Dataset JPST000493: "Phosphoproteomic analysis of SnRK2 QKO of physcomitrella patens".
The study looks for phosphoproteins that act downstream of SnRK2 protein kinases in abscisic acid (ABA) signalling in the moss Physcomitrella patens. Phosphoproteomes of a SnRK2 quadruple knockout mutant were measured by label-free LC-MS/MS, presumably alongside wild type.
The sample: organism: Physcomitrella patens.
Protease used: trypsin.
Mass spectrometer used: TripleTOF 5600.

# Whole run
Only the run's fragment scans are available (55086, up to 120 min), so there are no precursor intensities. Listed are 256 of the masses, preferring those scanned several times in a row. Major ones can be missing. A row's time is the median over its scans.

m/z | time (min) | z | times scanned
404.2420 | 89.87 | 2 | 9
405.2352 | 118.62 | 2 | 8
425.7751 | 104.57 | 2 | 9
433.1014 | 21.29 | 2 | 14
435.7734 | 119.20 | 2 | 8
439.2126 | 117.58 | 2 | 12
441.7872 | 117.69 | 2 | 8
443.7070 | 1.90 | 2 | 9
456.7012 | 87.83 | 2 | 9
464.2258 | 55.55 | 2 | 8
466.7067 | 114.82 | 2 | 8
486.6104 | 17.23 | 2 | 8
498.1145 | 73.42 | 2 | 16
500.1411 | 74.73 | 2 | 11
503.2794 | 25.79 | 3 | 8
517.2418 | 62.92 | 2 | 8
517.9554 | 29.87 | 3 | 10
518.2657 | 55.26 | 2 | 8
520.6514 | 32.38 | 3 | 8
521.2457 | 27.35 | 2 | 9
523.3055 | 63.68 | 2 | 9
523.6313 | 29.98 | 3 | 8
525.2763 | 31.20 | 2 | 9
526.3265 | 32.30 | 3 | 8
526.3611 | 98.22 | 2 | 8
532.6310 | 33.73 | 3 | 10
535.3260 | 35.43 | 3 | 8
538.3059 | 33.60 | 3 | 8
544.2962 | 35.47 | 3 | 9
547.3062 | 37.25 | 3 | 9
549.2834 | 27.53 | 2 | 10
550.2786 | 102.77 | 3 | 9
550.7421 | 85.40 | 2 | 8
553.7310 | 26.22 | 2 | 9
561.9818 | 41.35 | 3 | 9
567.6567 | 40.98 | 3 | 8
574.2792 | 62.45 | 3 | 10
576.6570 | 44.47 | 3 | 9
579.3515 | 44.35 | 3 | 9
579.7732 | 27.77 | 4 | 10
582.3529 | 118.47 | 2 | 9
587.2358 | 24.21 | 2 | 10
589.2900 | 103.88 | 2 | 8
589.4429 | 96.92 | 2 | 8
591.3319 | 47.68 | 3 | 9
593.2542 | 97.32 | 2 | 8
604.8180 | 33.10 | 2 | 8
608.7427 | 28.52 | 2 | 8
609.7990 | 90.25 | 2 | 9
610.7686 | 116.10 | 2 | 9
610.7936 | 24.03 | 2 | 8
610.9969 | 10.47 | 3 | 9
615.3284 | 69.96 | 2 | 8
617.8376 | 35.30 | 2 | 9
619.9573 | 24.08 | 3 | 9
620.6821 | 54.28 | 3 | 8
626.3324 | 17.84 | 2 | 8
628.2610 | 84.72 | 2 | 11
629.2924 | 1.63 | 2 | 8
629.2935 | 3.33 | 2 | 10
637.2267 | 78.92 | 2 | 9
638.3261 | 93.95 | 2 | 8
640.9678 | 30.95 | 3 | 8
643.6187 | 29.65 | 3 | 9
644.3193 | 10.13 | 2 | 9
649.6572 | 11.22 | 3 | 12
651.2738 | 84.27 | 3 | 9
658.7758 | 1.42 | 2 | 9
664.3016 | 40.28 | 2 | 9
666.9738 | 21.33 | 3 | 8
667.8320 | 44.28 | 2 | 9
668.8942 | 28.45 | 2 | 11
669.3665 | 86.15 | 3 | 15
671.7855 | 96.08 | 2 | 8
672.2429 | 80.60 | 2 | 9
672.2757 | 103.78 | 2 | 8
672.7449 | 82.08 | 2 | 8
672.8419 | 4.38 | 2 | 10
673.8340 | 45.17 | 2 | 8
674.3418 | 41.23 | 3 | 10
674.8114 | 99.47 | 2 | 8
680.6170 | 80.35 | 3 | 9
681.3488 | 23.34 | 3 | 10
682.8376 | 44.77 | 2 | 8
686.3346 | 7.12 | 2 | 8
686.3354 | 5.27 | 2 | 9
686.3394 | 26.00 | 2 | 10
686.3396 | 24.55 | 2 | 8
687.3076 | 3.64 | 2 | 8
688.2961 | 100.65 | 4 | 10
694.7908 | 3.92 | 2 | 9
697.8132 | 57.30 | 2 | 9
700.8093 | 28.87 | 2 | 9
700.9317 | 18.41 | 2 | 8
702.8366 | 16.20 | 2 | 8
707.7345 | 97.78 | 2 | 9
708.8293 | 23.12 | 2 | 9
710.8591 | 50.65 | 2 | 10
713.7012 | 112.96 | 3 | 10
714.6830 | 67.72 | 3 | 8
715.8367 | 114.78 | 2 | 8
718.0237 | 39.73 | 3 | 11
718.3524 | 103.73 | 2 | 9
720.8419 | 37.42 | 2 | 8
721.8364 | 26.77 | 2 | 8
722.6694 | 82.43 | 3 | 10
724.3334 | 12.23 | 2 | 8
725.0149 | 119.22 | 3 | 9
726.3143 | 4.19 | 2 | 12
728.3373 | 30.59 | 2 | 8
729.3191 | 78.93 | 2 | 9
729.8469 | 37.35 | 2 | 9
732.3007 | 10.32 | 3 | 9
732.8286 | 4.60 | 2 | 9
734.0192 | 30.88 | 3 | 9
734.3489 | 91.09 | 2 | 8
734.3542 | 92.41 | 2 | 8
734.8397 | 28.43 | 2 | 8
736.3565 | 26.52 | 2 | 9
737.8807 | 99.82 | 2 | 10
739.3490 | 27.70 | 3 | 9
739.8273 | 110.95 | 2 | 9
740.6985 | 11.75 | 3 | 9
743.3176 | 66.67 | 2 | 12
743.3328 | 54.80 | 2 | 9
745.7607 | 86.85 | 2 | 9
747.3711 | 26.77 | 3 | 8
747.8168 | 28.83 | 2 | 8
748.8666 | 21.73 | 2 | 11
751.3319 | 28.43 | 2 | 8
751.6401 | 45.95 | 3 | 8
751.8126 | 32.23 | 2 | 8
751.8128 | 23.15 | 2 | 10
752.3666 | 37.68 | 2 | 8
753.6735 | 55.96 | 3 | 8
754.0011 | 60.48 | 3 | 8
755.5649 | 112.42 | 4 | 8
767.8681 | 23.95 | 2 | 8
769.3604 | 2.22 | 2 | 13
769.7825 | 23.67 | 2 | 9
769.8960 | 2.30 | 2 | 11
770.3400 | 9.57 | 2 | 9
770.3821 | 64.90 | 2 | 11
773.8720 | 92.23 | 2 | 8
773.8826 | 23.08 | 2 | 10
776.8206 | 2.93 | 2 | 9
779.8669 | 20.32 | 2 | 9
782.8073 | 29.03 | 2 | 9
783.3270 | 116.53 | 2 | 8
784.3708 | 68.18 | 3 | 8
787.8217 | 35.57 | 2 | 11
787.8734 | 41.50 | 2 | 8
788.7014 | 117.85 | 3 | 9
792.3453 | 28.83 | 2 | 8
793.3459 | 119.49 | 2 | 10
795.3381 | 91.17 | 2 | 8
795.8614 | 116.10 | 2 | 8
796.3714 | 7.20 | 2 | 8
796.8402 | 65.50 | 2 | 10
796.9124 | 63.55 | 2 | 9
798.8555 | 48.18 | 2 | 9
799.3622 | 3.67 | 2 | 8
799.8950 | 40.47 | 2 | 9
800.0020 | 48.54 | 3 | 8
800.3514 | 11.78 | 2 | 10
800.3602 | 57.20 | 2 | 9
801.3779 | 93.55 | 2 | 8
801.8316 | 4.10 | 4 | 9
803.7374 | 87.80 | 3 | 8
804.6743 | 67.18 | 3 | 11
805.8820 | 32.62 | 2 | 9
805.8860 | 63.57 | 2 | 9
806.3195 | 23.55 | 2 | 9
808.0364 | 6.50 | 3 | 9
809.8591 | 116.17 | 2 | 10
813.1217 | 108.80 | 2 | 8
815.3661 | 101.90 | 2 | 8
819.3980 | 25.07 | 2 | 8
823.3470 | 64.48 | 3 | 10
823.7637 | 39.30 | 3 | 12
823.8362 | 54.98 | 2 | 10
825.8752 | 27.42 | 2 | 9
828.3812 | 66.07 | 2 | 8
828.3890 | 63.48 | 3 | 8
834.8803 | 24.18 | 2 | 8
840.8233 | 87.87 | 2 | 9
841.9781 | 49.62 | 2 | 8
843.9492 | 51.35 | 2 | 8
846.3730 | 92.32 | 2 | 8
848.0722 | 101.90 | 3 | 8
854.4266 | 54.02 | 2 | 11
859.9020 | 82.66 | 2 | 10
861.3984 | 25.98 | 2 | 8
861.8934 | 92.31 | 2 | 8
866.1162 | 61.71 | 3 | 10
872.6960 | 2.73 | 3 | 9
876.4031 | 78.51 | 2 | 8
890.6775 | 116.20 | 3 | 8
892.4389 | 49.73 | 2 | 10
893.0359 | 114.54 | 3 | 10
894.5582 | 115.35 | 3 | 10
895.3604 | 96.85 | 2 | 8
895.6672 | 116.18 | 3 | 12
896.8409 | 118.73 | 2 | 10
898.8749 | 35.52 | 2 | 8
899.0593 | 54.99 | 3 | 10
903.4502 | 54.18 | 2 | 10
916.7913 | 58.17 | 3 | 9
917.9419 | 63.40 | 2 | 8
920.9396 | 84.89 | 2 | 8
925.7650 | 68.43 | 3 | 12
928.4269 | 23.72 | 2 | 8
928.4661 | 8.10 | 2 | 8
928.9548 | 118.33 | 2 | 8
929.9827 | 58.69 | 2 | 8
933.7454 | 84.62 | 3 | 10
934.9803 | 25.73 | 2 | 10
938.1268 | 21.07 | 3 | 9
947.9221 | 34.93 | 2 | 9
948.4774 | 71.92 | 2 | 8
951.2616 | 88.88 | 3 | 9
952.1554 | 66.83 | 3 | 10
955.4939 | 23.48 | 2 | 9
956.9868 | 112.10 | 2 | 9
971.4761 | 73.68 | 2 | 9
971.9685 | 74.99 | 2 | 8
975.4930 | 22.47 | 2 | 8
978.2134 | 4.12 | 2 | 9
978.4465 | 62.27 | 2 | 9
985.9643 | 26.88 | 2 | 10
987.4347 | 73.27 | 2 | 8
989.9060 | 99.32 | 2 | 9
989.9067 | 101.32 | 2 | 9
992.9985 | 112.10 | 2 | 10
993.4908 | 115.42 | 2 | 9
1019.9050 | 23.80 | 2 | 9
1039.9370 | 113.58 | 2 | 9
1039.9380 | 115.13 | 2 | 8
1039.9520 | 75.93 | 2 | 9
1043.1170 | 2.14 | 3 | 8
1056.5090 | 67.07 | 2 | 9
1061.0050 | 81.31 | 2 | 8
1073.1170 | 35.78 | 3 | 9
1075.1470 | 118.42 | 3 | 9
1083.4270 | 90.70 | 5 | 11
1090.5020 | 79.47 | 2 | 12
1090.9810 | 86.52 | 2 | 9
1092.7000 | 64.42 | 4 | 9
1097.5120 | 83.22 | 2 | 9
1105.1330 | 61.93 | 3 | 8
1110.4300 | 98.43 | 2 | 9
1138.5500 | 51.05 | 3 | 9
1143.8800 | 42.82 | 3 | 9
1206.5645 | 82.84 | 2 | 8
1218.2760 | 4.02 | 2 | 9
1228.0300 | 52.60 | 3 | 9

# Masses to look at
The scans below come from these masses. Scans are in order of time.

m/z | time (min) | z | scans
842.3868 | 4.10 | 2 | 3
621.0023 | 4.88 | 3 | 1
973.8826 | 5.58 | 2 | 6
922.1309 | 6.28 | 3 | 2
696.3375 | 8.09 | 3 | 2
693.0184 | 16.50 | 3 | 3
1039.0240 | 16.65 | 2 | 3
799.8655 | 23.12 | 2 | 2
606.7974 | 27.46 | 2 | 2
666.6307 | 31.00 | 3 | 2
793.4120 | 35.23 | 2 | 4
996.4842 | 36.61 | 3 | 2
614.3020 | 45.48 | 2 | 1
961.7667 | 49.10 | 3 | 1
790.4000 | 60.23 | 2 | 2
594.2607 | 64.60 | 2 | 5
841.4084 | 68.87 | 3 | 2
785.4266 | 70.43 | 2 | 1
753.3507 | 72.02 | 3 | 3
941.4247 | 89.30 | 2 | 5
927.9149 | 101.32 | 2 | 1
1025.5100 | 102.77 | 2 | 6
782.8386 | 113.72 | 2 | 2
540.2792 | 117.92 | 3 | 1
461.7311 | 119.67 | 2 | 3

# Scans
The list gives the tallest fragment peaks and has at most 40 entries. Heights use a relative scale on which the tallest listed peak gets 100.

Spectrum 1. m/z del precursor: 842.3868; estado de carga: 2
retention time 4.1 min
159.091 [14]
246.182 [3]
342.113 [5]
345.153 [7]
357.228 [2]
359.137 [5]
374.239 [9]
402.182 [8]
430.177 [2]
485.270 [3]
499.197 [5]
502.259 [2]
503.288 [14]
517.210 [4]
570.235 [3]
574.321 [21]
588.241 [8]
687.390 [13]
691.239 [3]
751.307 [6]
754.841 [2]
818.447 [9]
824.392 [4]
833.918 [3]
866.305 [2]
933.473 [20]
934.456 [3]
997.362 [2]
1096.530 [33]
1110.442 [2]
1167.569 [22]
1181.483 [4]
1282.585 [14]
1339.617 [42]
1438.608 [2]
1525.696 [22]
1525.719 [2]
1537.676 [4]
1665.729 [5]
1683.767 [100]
Peak labels: y2 at 246.182; y3 at 374.239; y4 at 503.288; y5 at 574.321; y7 at 818.447; y8 at 933.473; y9 at 1096.530; y10 at 1167.569; y11 at 1282.585; y12 at 1339.617; y13 at 1525.696; b3 at 345.153; b4 at 402.182; b5 at 517.210; b6 at 588.241; b7 at 751.307; b9 at 997.362; b10 at 1110.442; b11 at 1181.483; b13 at 1438.608; b14 at 1537.676; y4-H2O at 485.270; y13-NH3(2+) at 754.841; b5-H2O at 499.197; b6-H2O at 570.235; p at 1683.767; int. WGD at 359.137; imm(W) at 159.091
Proposed sequence: SAWGDAYDMLAEQVK, secure

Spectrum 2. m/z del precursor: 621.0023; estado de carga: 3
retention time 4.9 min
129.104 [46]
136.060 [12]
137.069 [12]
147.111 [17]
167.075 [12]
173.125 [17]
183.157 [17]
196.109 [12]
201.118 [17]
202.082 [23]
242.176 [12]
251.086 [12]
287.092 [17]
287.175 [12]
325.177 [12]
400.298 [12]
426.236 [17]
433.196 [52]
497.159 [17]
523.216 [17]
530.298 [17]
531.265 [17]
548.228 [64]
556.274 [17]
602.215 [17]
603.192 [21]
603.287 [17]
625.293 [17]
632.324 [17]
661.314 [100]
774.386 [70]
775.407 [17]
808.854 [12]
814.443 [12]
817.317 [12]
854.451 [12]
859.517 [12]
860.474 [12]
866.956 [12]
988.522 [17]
Peak labels: y1 at 147.111; y5 at 433.196; y6 at 548.228; y7 at 661.314; y8 at 774.386; y10 at 988.522; y17(2+) at 866.956
Proposed sequence: KVTVSKDDTIILDGGGDK, probable

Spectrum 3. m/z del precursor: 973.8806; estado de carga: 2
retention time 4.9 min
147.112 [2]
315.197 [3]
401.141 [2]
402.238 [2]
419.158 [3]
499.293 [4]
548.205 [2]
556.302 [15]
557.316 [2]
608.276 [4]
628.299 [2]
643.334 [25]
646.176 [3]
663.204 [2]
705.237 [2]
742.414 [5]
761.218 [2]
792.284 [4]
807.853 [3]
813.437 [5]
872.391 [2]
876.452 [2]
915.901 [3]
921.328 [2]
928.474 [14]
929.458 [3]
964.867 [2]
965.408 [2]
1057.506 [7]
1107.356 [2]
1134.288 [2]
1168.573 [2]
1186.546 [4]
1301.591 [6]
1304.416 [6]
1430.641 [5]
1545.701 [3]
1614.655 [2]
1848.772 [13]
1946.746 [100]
Peak labels: y1 at 147.112; y3 at 315.197; y4 at 402.238; y5 at 499.293; y6 at 556.302; y7 at 643.334; y8 at 742.414; y9 at 813.437; y10 at 928.474; y11 at 1057.506; y12 at 1186.546; y13 at 1301.591; y14 at 1430.641; b5 at 646.176; b11 at 1304.416; y16-H3PO4 at 1614.655; y16-H3PO4(2+) at 807.853; b4-H3PO4 at 419.158; b5-H3PO4 at 548.205; b7-H3PO4 at 792.284; b8-H3PO4 at 921.328; b10-H3PO4 at 1107.356; p-H2O(2+) at 964.867; p at 1946.746
Proposed sequence: SFS(ph)DEDEEDAVSGPSPAK, favoured; alternatively S(ph)FSDEDEEDAVSGPSPAK, outside chance
Positional isomers that this scan does not fully resolve.

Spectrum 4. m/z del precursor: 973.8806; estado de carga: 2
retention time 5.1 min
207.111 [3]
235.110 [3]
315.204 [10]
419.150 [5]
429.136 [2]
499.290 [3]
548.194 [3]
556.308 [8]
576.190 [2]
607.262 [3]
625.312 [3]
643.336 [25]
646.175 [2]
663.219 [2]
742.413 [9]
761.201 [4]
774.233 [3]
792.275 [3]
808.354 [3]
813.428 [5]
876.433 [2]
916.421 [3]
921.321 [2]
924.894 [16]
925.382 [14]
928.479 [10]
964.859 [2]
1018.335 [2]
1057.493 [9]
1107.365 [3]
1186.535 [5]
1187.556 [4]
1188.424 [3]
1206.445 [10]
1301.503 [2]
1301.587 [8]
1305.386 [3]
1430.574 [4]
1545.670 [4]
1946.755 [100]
Peak labels: y3 at 315.204; y5 at 499.290; y6 at 556.308; y7 at 643.336; y8 at 742.413; y10 at 928.479; y12 at 1186.535; y13 at 1301.587; y15 at 1545.670; b2 at 235.110; b5 at 646.175; b6 at 761.201; b4-H3PO4 at 419.150; b5-H3PO4 at 548.194; b6-H3PO4 at 663.219; b7-H3PO4 at 792.275; b8-H3PO4 at 921.321; b10-H3PO4 at 1107.365; b11-H3PO4 at 1206.445; a2 at 207.111; p-H3PO4(2+) at 924.894; p-H2O(2+) at 964.859; p at 1946.755
Proposed sequence: SFS(ph)DEDEEDAVSGPSPAK, favoured; alternatively S(ph)FSDEDEEDAVSGPSPAK, outside chance
Positional isomers that this scan does not fully resolve.

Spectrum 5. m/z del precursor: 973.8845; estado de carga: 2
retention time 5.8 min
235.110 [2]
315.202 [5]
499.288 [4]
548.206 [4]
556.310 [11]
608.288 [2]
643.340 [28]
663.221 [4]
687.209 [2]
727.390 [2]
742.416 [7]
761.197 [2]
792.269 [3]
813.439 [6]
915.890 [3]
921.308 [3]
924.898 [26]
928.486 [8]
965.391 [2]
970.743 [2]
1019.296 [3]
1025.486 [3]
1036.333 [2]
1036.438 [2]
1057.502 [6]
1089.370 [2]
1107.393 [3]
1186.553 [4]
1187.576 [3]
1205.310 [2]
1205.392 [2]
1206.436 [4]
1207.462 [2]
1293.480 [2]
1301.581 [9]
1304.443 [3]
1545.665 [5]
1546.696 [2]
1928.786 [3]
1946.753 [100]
Peak labels: y3 at 315.202; y5 at 499.288; y6 at 556.310; y7 at 643.340; y8 at 742.416; y9 at 813.439; y10 at 928.486; y11 at 1057.502; y12 at 1186.553; y13 at 1301.581; y15 at 1545.665; b2 at 235.110; b6 at 761.197; b8 at 1019.296; b11 at 1304.443; b5-H3PO4 at 548.206; b6-H3PO4 at 663.221; b7-H3PO4 at 792.269; b8-H3PO4 at 921.308; b9-H3PO4 at 1036.333; b10-H3PO4 at 1107.393; b11-H3PO4 at 1206.436; b12-H3PO4 at 1293.480; p-H3PO4(2+) at 924.898; p at 1946.753
Proposed sequence: SFS(ph)DEDEEDAVSGPSPAK, favoured; alternatively S(ph)FSDEDEEDAVSGPSPAK, outside chance
Positional isomers that this scan does not fully resolve.

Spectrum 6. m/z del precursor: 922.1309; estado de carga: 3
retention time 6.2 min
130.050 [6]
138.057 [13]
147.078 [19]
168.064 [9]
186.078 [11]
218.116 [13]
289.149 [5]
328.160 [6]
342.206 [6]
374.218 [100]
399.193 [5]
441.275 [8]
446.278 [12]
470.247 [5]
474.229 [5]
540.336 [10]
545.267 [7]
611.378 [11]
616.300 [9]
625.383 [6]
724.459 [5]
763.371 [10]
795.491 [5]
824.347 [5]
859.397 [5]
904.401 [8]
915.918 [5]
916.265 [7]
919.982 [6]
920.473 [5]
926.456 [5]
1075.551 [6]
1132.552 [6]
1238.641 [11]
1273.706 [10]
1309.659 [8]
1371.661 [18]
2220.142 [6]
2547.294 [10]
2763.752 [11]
Peak labels: y1 at 147.078; y2 at 218.116; y3 at 289.149; y5 at 474.229; y6 at 545.267; y7 at 616.300; y8 at 763.371; b3 at 342.206; b4 at 441.275; b5 at 540.336; b6 at 611.378; b7 at 724.459; b8 at 795.491; b18(2+) at 919.982; b21 at 2220.142; b24(2+) at 1238.641; b25 at 2547.294; b26(2+) at 1309.659; y1-NH3 at 130.050; int. AANA at 328.160
Proposed sequence: LVEVVAIANAVSGNKDEEYFAANAAAQ, secure

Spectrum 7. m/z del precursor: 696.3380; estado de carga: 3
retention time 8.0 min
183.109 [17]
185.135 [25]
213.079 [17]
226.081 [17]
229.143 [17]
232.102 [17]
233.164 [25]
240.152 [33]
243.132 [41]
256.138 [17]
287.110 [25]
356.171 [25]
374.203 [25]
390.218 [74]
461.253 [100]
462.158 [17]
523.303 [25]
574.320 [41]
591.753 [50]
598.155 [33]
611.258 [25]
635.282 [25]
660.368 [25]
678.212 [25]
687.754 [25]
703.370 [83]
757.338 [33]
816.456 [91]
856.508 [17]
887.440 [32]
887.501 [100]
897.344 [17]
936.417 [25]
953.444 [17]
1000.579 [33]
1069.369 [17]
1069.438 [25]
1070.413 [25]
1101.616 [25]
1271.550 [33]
Peak labels: y4 at 461.253; y5 at 574.320; y6 at 703.370; y7 at 816.456; y8 at 887.501; y9 at 1000.579; y10 at 1101.616; b13 at 1271.550; b9-H2O at 897.344; b11-H2O at 1069.438; b11-NH3 at 1070.413; int. LE at 243.132
Proposed sequence: S(ph)SSGLSSQTATLALEIASQR, outside chance; alternatively SSSGLS(ph)SQTATLALEIASQR, outside chance; alternatively SSS(ph)GLSSQTATLALEIASQR, outside chance; alternatively SS(ph)SGLSSQTATLALEIASQR, outside chance
Positional isomers that this scan does not fully resolve.

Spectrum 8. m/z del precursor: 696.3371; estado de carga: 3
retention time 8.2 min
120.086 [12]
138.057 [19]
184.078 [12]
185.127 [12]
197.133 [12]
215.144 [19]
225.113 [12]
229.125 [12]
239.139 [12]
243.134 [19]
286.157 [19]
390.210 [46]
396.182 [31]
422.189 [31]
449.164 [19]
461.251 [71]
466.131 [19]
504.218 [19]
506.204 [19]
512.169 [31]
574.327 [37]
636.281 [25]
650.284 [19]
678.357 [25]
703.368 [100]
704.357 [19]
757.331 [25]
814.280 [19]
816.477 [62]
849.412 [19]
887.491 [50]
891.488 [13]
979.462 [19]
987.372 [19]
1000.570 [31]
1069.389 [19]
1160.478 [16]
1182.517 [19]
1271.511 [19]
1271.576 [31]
Peak labels: y3 at 390.210; y4 at 461.251; y5 at 574.327; y6 at 703.368; y8 at 887.491; y9 at 1000.570; b5 at 512.169; b8 at 814.280; b13 at 1271.576; y2-NH3 at 286.157; b12-H2O at 1182.517; int. LA at 185.127; int. LE at 243.134
Proposed sequence: S(ph)SSGLSSQTATLALEIASQR, outside chance; alternatively SS(ph)SGLSSQTATLALEIASQR, outside chance; alternatively SSS(ph)GLSSQTATLALEIASQR, outside chance; alternatively SSSGLS(ph)SQTATLALEIASQR, outside chance
Positional isomers that this scan does not fully resolve.

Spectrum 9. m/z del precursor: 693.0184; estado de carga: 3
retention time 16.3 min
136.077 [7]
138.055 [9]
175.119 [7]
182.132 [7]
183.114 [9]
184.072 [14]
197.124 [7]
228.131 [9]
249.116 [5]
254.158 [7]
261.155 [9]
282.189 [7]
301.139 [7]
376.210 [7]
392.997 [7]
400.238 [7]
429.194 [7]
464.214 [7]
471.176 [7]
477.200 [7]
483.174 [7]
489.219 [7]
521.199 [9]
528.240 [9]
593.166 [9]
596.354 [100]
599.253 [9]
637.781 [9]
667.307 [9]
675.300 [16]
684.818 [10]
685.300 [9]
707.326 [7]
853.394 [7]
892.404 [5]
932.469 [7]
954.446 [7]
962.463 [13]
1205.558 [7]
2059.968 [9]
Peak labels: y1 at 175.119; y3 at 400.238; y5 at 596.354; b2 at 261.155; b8 at 962.463; b10 at 1205.558; imm(Y) at 136.077
Proposed sequence: IFELMDNVDQYIPVPQR, probable

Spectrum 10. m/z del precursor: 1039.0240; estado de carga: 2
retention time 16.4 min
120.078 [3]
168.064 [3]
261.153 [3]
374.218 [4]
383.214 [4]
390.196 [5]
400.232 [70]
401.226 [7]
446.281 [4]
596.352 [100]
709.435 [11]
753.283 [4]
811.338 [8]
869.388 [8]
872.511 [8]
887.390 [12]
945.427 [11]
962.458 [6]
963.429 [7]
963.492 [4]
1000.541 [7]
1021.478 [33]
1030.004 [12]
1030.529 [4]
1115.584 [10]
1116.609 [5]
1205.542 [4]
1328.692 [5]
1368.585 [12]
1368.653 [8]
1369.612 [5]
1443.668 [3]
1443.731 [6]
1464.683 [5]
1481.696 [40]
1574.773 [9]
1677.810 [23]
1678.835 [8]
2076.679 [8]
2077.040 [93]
Same neutral mass as scan 9, in a different charge state and at about the same time. The peaks in common include scan 9's b8, b10, y3 and y5.
Peak labels: y3 at 400.232; y5 at 596.352; y6 at 709.435; y7 at 872.511; y8 at 1000.541; y9 at 1115.584; y11 at 1328.692; y12 at 1443.731; y13 at 1574.773; b3 at 390.196; b8 at 962.458; b10 at 1205.542; b12 at 1481.696; b14 at 1677.810; b8-NH3 at 945.427; b12-NH3 at 1464.683; p-H2O(2+) at 1030.004; p-NH3(2+) at 1030.529; p at 2077.040; imm(F) at 120.078
Proposed sequence: IFELMDNVDQYIPVPQR, secure

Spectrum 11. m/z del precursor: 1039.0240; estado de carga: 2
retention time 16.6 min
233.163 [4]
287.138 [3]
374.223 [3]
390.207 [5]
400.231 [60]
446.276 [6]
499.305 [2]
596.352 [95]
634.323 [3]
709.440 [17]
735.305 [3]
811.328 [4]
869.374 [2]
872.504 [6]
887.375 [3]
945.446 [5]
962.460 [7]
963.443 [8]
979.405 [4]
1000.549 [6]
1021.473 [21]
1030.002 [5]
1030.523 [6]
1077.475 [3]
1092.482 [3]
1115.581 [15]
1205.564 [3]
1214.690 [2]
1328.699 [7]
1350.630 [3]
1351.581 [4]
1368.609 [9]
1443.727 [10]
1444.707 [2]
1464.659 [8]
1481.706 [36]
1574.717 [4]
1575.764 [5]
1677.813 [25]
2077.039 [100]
The same precursor as scan 10 and at about the same time. Recurring here: scan 10's y3, y5, y6, y7, y8, y9, y11 and y12.
Peak labels: y3 at 400.231; y4 at 499.305; y5 at 596.352; y6 at 709.440; y7 at 872.504; y8 at 1000.549; y9 at 1115.581; y11 at 1328.699; y12 at 1443.727; b3 at 390.207; b5 at 634.323; b8 at 962.460; b9 at 1077.475; b10 at 1205.564; b11 at 1368.609; b12 at 1481.706; b14 at 1677.813; b8-NH3 at 945.446; b11-H2O at 1350.630; b11-NH3 at 1351.581; b12-NH3 at 1464.659; a2 at 233.163; p-H2O(2+) at 1030.002; p-NH3(2+) at 1030.523; p at 2077.039
Proposed sequence: IFELMDNVDQYIPVPQR, secure

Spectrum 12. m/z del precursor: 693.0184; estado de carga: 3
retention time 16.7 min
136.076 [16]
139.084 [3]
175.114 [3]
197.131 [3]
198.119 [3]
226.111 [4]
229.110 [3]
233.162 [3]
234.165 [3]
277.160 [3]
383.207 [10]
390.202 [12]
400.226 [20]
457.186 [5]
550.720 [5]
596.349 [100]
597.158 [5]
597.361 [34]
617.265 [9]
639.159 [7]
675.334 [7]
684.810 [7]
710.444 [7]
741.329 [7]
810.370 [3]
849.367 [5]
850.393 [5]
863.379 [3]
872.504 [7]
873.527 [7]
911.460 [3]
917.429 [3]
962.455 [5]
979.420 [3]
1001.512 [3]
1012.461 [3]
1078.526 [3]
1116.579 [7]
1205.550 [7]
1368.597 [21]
The same precursor as scan 9 and at about the same time. Recurring here: scan 9's b8, b10 and y5.
Peak labels: y3 at 400.226; y5 at 596.349; y7 at 872.504; b3 at 390.202; b8 at 962.455; b10 at 1205.550; b11 at 1368.597; y3-NH3 at 383.207; a2 at 233.162; imm(Y) at 136.076
Proposed sequence: IFELMDNVDQYIPVPQR, probable

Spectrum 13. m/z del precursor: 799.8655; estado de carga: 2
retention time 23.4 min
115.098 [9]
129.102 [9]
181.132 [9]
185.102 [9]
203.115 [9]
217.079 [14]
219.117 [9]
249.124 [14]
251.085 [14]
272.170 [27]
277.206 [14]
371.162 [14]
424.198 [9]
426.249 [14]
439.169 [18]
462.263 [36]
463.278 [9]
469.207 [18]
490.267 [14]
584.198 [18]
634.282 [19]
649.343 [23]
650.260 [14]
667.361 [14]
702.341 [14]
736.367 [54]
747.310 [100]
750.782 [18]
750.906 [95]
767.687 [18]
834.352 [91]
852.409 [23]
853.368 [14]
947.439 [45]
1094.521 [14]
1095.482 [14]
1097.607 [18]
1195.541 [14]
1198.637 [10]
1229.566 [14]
Peak labels: y2 at 272.170; y3 at 439.169; y5 at 650.260; y6 at 747.310; y7 at 834.352; y8 at 947.439; y9 at 1094.521; y10 at 1195.541; b9 at 852.409; y6-H3PO4 at 649.343; y7-H3PO4 at 736.367; y11-H3PO4 at 1198.637; b7-H2O at 634.282; b13-H3PO4 at 1229.566; int. TF at 249.124
Proposed sequence: AGSSTTFLSPPNS(ph)PR, secure

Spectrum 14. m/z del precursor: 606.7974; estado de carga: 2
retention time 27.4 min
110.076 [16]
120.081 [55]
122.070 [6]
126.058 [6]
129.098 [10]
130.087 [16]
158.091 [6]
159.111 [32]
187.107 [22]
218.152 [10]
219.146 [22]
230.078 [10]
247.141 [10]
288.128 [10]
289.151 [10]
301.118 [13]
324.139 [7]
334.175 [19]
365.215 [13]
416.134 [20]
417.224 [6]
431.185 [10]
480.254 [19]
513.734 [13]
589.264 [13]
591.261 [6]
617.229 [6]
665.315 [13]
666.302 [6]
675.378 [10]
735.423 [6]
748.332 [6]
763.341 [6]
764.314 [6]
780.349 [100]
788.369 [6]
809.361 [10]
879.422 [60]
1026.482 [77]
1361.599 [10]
Peak labels: y2 at 218.152; y3 at 365.215; y4 at 480.254; y6 at 665.315; y7 at 780.349; y8 at 879.422; y9 at 1026.482; b2 at 187.107; b3 at 334.175; y1-NH3 at 130.087; a2 at 159.111; int. DN at 230.078; int. VF at 247.141; imm(F) at 120.081
Proposed sequence: SVFVDNADFAK, secure

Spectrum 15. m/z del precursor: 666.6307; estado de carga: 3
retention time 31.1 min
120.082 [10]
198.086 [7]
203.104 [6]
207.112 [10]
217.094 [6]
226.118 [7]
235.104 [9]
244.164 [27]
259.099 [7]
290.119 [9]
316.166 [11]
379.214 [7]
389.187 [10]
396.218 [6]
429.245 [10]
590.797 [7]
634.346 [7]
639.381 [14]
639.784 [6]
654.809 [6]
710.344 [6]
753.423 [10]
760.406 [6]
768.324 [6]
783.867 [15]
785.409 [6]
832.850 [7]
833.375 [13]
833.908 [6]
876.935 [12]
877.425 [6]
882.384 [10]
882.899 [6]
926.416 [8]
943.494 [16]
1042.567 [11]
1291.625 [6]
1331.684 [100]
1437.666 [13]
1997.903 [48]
Peak labels: y3 at 379.214; y11(2+) at 639.784; y13(2+) at 768.324; y14(2+) at 832.850; y15(2+) at 882.384; b2 at 235.104; y11-H3PO4(2+) at 590.797; y12-H3PO4(2+) at 654.809; y13-H3PO4 at 1437.666; y14-H3PO4(2+) at 783.867; y16-H3PO4(2+) at 876.935; b2-H2O at 217.094; b3-H2O at 316.166; a2 at 207.112; imm(F) at 120.082
Proposed sequence: FSVEEQGSYAPTRS(ph)FGR, uncertain; alternatively FSVEEQGS(ph)YAPTRSFGR, outside chance; alternatively FSVEEQGSYAPT(ph)RSFGR, outside chance
Positional isomers that this scan does not fully resolve.

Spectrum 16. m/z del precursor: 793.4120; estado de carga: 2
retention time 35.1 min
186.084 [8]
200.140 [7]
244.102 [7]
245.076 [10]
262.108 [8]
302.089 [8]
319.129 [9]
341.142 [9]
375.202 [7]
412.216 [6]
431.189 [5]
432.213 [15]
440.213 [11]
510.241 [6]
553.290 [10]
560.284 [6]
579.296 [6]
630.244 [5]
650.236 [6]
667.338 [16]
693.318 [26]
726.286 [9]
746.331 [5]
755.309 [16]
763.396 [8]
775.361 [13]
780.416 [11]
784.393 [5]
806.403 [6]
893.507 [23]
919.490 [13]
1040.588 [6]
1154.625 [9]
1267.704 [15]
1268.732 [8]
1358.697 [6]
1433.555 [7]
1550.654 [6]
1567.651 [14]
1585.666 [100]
Peak labels: y2 at 262.108; y3 at 319.129; y4 at 432.213; y6 at 693.318; y7 at 806.403; y8 at 919.490; y12 at 1358.697; b6 at 667.338; b7 at 780.416; b8 at 893.507; b10 at 1154.625; b11 at 1267.704; y2-NH3 at 245.076; b7-NH3 at 763.396; a2 at 200.140; int. INF at 375.202; int. PENV at 440.213
Proposed sequence: NIPENVLINFIGQD, secure

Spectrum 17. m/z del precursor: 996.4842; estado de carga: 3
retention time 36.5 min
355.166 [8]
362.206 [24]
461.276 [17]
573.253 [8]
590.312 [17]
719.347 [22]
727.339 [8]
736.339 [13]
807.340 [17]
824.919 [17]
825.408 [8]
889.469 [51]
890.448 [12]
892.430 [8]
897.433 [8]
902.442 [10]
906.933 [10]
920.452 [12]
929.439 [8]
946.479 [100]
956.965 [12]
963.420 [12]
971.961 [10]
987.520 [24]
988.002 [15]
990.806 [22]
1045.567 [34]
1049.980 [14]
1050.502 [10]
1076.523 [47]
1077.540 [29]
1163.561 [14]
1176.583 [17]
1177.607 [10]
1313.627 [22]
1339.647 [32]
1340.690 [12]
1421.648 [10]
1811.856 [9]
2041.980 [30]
Peak labels: y3 at 362.206; y4 at 461.276; y5 at 590.312; y6 at 719.347; y8 at 889.469; y9 at 946.479; y10 at 1045.567; y11 at 1176.583; y12 at 1339.647; b10 at 1076.523; b16 at 1811.856; b17(2+) at 971.961; b18 at 2041.980; b19(2+) at 1049.980; b24(2+) at 1313.627; b16-H2O(2+) at 897.433; b17-NH3(2+) at 963.420; p-NH3(3+) at 990.806
Proposed sequence: GVLDGKYDDLPEQAFYMVGGIEEVSQK, probable

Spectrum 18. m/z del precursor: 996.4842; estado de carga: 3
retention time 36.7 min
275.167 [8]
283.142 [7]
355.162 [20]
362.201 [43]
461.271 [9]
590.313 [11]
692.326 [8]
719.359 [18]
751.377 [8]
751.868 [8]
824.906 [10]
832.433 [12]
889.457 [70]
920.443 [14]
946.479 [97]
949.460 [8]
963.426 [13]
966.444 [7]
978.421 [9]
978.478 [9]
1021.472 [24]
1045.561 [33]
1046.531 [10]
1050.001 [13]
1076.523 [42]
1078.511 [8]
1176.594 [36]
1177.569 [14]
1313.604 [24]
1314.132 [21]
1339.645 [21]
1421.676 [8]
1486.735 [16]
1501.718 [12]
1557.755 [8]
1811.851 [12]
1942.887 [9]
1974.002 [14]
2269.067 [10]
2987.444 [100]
The same precursor as scan 17 and at about the same time. Shared peaks include scan 17's y4, y5, y6, y8, y9, y10, y11 and y12.
Peak labels: y2 at 275.167; y3 at 362.201; y4 at 461.271; y5 at 590.313; y6 at 719.359; y7 at 832.433; y8 at 889.457; y9 at 946.479; y10 at 1045.561; y11 at 1176.594; y12 at 1339.645; y13 at 1486.735; y14 at 1557.755; b9 at 963.426; b10 at 1076.523; b14 at 1501.718; b14(2+) at 751.377; b15(2+) at 824.906; b16 at 1811.851; b17 at 1942.887; b18(2+) at 1021.472; b19(2+) at 1050.001; b20(2+) at 1078.511; b21 at 2269.067; b24(2+) at 1313.604; p at 2987.444; int. PEQ at 355.162
Proposed sequence: GVLDGKYDDLPEQAFYMVGGIEEVSQK, secure

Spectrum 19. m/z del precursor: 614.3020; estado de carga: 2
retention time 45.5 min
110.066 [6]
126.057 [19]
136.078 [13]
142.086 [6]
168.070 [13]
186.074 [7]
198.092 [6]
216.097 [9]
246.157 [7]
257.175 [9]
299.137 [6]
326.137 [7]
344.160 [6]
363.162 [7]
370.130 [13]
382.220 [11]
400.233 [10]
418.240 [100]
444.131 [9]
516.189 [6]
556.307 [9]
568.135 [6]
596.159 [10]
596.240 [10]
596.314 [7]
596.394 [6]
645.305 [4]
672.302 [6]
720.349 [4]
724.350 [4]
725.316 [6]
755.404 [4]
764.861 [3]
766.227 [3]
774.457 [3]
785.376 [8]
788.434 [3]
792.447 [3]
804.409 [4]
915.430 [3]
Peak labels: y5 at 672.302; y6 at 785.376; b3 at 216.097; b4 at 344.160; b6 at 556.307; b8 at 755.404; imm(Y) at 136.078
Proposed sequence: GASQVIAQYYQ, favoured

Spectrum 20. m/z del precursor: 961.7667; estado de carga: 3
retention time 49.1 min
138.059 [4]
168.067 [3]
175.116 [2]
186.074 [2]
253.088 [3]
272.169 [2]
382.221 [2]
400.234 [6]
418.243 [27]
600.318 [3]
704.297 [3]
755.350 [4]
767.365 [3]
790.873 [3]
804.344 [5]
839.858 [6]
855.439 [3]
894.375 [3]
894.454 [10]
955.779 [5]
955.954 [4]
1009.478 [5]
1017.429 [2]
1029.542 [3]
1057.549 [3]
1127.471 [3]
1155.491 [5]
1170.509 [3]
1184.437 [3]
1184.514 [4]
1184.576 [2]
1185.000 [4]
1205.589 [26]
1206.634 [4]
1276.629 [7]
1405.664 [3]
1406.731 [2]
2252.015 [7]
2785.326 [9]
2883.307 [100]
Peak labels: y1 at 175.116; y9 at 894.454; y10 at 1009.478; y12 at 1205.589; y13 at 1276.629; y14 at 1405.664; b10 at 1155.491; b12(2+) at 704.297; b14(2+) at 804.344; b15(2+) at 839.858; b5-H2O at 600.318; b8-H3PO4 at 855.439; b14-H3PO4(2+) at 755.350; b15-H3PO4(2+) at 790.873; p-H2O(3+) at 955.779
Proposed sequence: RLNSFS(ph)PAAMHDAEAPVDGASGGVYQR, uncertain; alternatively RLNS(ph)FSPAAMHDAEAPVDGASGGVYQR, outside chance
Positional isomers that this scan does not fully resolve.

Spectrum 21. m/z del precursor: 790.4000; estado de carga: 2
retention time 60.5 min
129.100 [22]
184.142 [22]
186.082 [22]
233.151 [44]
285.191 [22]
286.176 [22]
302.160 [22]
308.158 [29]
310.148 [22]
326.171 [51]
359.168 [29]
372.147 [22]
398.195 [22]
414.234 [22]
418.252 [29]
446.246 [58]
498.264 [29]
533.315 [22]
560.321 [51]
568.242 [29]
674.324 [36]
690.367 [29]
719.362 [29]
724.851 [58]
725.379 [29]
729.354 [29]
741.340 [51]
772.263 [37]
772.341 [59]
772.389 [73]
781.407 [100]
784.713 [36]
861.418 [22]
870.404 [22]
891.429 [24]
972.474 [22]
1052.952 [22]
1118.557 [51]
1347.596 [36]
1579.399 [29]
Peak labels: y2 at 233.151; y7 at 719.362; y9 at 891.429; b3 at 286.176; b4 at 414.234; b10 at 1118.557; b7-H2O at 772.389; b9-H2O at 972.474; p-H2O(2+) at 781.407
Proposed sequence: LATQFQTAEQSAATL, probable

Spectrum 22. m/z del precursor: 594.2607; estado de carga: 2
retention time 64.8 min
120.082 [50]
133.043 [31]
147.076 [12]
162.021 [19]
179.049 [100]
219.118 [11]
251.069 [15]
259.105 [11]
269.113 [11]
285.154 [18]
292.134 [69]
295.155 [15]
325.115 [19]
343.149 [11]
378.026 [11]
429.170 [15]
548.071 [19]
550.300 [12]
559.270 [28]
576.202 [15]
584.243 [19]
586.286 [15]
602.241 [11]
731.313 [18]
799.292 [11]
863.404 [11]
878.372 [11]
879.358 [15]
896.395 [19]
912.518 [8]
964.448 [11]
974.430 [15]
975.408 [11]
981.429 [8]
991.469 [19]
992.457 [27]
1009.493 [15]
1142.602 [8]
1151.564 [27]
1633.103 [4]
Peak labels: y1 at 179.049; y2 at 292.134; b6 at 602.241; b8 at 896.395; b9 at 1009.493; b6-H2O at 584.243; b7-H2O at 731.313; b8-H2O at 878.372; b8-NH3 at 879.358; b9-H2O at 991.469; b9-NH3 at 992.457; int. NGS at 259.105; imm(F) at 120.082; imm(C(cam)) at 133.043
Proposed sequence: NTNGSQFFLC(cam), uncertain

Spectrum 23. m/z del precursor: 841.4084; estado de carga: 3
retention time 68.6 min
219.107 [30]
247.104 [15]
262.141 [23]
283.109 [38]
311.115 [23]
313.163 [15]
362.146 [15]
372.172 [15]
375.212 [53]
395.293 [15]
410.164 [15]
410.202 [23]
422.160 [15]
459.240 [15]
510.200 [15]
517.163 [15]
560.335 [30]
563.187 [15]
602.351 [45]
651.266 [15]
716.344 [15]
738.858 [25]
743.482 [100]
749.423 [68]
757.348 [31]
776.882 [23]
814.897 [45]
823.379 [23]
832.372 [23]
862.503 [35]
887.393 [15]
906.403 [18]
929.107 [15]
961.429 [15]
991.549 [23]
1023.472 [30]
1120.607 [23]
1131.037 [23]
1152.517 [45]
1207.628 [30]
Peak labels: y2 at 262.141; y5 at 602.351; y6 at 749.423; y6(2+) at 375.212; y7 at 862.503; y8 at 991.549; y9 at 1120.607; y10 at 1207.628; y13(2+) at 814.897; b8 at 1023.472; b9 at 1152.517; b14(2+) at 887.393; b18(2+) at 1131.037; a2 at 283.109
Proposed sequence: M(ox)YVQDKIEEYSEELFNLLDK, secure

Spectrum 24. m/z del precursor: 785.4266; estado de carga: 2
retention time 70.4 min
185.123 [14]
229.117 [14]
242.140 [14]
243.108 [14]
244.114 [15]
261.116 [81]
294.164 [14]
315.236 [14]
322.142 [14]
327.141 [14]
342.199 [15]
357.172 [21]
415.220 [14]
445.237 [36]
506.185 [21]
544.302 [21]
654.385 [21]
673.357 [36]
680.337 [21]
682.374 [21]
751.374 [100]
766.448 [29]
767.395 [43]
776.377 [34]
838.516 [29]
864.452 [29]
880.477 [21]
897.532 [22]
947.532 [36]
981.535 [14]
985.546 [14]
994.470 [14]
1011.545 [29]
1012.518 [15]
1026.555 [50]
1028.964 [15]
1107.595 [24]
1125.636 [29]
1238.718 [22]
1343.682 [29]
Peak labels: y2 at 261.116; y4 at 445.237; y5 at 544.302; y6 at 673.357; b10 at 1026.555; b11 at 1125.636; b12 at 1238.718; b8-NH3 at 767.395; b9-NH3 at 880.477; b11-H2O at 1107.595
Proposed sequence: VGNATDLILEVLANQ, uncertain

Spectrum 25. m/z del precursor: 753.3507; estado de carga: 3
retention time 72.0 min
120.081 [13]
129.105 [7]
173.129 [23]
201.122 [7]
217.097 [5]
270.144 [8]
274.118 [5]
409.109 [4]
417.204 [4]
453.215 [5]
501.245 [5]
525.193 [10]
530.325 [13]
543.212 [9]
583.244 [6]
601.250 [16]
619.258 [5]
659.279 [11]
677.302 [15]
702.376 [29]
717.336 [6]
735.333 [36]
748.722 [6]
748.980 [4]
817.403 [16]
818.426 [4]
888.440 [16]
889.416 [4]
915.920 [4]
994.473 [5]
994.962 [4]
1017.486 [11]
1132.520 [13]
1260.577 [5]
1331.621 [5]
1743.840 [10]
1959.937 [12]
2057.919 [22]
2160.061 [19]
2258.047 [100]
Peak labels: y4 at 530.325; y6 at 702.376; y7 at 817.403; y8 at 888.440; y9 at 1017.486; y10 at 1132.520; y12 at 1331.621; y16 at 1743.840; y18 at 2057.919; b2 at 201.122; y18-H3PO4 at 1959.937; b3-H3PO4 at 270.144; b12-NH3(2+) at 677.302; a2 at 173.129; imm(F) at 120.081
Proposed sequence: TVS(ph)FGNLQAKDEADGDELLR, probable

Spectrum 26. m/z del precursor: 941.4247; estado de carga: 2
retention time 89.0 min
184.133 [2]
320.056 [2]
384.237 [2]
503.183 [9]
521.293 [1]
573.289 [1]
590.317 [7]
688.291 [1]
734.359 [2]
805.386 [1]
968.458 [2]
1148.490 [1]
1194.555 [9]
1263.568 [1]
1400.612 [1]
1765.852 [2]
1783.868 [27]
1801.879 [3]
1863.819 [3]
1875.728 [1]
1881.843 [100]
Peak labels: y7 at 734.359; y8 at 805.386; y9 at 968.458; y11 at 1194.555; b3 at 384.237; b4 at 521.293; b5 at 688.291; b9 at 1148.490; y12-H3PO4 at 1263.568; b5-H3PO4 at 590.317; p at 1881.843
Proposed sequence: NIRHS(ph)PEYAPYQGGGR, probable

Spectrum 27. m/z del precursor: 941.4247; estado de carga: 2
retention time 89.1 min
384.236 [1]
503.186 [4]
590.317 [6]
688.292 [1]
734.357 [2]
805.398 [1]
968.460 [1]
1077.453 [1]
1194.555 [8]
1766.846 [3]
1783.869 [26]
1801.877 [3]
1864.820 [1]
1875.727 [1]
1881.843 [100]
The same precursor as scan 26 and at about the same time. Recurring here: that scan's b3, b5, y7, y8, y9 and y11.
Peak labels: y7 at 734.357; y8 at 805.398; y9 at 968.460; y11 at 1194.555; b3 at 384.236; b5 at 688.292; b8 at 1077.453; b5-H3PO4 at 590.317; p at 1881.843
Proposed sequence: NIRHS(ph)PEYAPYQGGGR, probable

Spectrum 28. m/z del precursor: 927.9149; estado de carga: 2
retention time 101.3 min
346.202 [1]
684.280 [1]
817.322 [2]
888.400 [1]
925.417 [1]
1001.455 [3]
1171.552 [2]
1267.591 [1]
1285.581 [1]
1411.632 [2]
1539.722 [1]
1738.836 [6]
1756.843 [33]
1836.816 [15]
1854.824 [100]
Peak labels: y3 at 346.202; y6 at 684.280; b7 at 817.322; b9 at 1001.455; b11 at 1171.552; b12 at 1285.581; b12-H2O at 1267.591; b14-H3PO4 at 1411.632; b15-H3PO4 at 1539.722
Proposed sequence: ESAEDREALGLNGS(ph)QAK, probable

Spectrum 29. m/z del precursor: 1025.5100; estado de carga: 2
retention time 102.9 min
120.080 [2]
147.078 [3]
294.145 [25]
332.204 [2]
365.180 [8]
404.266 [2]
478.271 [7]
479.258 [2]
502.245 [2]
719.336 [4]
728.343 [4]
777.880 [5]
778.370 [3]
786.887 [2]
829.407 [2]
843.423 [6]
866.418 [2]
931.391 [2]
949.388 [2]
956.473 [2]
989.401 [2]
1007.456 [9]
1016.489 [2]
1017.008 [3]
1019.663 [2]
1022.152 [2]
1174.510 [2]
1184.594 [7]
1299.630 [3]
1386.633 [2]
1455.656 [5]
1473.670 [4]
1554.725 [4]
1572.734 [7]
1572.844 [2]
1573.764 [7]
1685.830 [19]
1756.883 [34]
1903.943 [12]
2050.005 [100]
Peak labels: y1 at 147.078; y2 at 294.145; y3 at 365.180; y4 at 478.271; y8 at 866.418; b9 at 956.473; b11 at 1184.594; b12 at 1299.630; b13 at 1386.633; b14 at 1473.670; b15 at 1572.734; b15(2+) at 786.887; b16 at 1685.830; b16(2+) at 843.423; b17 at 1756.883; b18 at 1903.943; b14-H2O at 1455.656; b14-H2O(2+) at 728.343; b15-H2O at 1554.725; b15-H2O(2+) at 777.880; p-H2O(2+) at 1016.489; p-NH3(2+) at 1017.008; p at 2050.005; imm(F) at 120.080
Proposed sequence: AVLLDGSYHEVDSSVLAFQ, secure

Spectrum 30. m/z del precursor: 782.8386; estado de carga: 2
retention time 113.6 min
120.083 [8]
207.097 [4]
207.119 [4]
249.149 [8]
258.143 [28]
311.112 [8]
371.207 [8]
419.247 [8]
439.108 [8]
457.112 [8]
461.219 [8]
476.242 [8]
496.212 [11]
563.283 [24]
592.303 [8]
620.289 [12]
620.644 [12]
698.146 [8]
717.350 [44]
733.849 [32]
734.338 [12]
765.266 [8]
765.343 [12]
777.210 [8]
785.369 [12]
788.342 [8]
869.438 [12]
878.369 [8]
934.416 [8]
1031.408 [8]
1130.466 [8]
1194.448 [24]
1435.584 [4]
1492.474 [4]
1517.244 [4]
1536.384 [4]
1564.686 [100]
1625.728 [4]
Peak labels: y5 at 476.242; y6 at 563.283; y7 at 620.289; y8 at 717.350; y11 at 1194.448; b3 at 258.143; p-H3PO4(2+) at 733.849
Proposed sequence: SGILYM(ox)S(ph)PGSGSQGK, uncertain; alternatively SGILY(ph)M(ox)SPGSGSQGK, outside chance
Positional isomers that this scan does not fully resolve.

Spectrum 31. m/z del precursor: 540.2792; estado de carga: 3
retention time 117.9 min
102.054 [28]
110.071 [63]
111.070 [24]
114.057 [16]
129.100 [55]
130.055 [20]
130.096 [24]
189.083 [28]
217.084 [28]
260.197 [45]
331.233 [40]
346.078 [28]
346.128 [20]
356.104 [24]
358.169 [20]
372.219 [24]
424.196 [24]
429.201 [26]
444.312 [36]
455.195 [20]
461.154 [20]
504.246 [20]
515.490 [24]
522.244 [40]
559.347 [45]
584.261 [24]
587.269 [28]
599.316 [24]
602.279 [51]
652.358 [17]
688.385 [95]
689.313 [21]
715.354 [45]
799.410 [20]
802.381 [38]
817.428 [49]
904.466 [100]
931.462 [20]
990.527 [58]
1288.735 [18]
Peak labels: y2 at 260.197; y3 at 331.233; y4 at 444.312; y5 at 559.347; y6 at 688.385; y7 at 817.428; y8 at 904.466; b2(2+) at 129.100; b3 at 372.219; b5 at 602.279; b6 at 715.354; b7 at 802.381; y7-H2O at 799.410; b5-H2O at 584.261; imm(E) at 102.054
Proposed sequence: KKDDDLSEEDLALK, secure

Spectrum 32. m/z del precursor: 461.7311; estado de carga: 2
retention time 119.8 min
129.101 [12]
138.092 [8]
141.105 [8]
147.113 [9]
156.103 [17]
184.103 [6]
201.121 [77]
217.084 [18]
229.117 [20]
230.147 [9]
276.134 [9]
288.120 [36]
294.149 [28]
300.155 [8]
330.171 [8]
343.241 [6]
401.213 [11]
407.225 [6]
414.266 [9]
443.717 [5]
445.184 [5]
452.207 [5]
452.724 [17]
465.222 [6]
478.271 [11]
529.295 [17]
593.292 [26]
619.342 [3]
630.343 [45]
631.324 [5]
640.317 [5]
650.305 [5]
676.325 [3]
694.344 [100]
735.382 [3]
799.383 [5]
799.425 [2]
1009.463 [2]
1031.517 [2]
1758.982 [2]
Peak labels: y1 at 147.113; y2 at 294.149; y3 at 407.225; y4 at 478.271; y5 at 593.292; y6 at 694.344; b2 at 229.117; b3 at 330.171; b4 at 445.184; y1-H2O at 129.101; y5-CH4SO at 529.295; y6-CH4SO at 630.343; y6-H2O at 676.325; a2 at 201.121; p-H2O(2+) at 452.724; int. TDA at 288.120; int. DAL at 300.155
Proposed sequence: DLTDALM(ox)K, secure

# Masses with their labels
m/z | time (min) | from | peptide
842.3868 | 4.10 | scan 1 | SAWGDAYDMLAEQVK
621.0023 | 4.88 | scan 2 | KVTVSKDDTIILDGGGDK
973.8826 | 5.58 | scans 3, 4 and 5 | SFS(ph)DEDEEDAVSGPSPAK (site uncertain)
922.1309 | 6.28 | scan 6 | LVEVVAIANAVSGNKDEEYFAANAAAQ
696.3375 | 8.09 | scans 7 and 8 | S(ph)SSGLSSQTATLALEIASQR (only a guess)
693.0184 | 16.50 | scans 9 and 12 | IFELMDNVDQYIPVPQR
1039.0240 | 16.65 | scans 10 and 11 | IFELMDNVDQYIPVPQR
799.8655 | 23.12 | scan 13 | AGSSTTFLSPPNS(ph)PR
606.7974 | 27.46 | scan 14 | SVFVDNADFAK
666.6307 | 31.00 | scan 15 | FSVEEQGSYAPTRS(ph)FGR (site uncertain)
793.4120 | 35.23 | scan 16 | NIPENVLINFIGQD
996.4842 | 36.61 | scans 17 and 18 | GVLDGKYDDLPEQAFYMVGGIEEVSQK
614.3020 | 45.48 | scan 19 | GASQVIAQYYQ (uncertain)
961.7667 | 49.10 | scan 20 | RLNSFS(ph)PAAMHDAEAPVDGASGGVYQR (site uncertain)
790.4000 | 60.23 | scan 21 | LATQFQTAEQSAATL
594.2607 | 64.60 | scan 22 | NTNGSQFFLC(cam) (uncertain)
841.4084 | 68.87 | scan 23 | M(ox)YVQDKIEEYSEELFNLLDK
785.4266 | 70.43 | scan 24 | VGNATDLILEVLANQ (uncertain)
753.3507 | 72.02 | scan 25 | TVS(ph)FGNLQAKDEADGDELLR
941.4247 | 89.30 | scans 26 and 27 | NIRHS(ph)PEYAPYQGGGR
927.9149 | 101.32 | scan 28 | ESAEDREALGLNGS(ph)QAK
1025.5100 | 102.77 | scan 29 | AVLLDGSYHEVDSSVLAFQ
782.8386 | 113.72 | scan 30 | SGILYM(ox)S(ph)PGSGSQGK (site uncertain)
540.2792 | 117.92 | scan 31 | KKDDDLSEEDLALK
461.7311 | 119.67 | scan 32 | DLTDALM(ox)K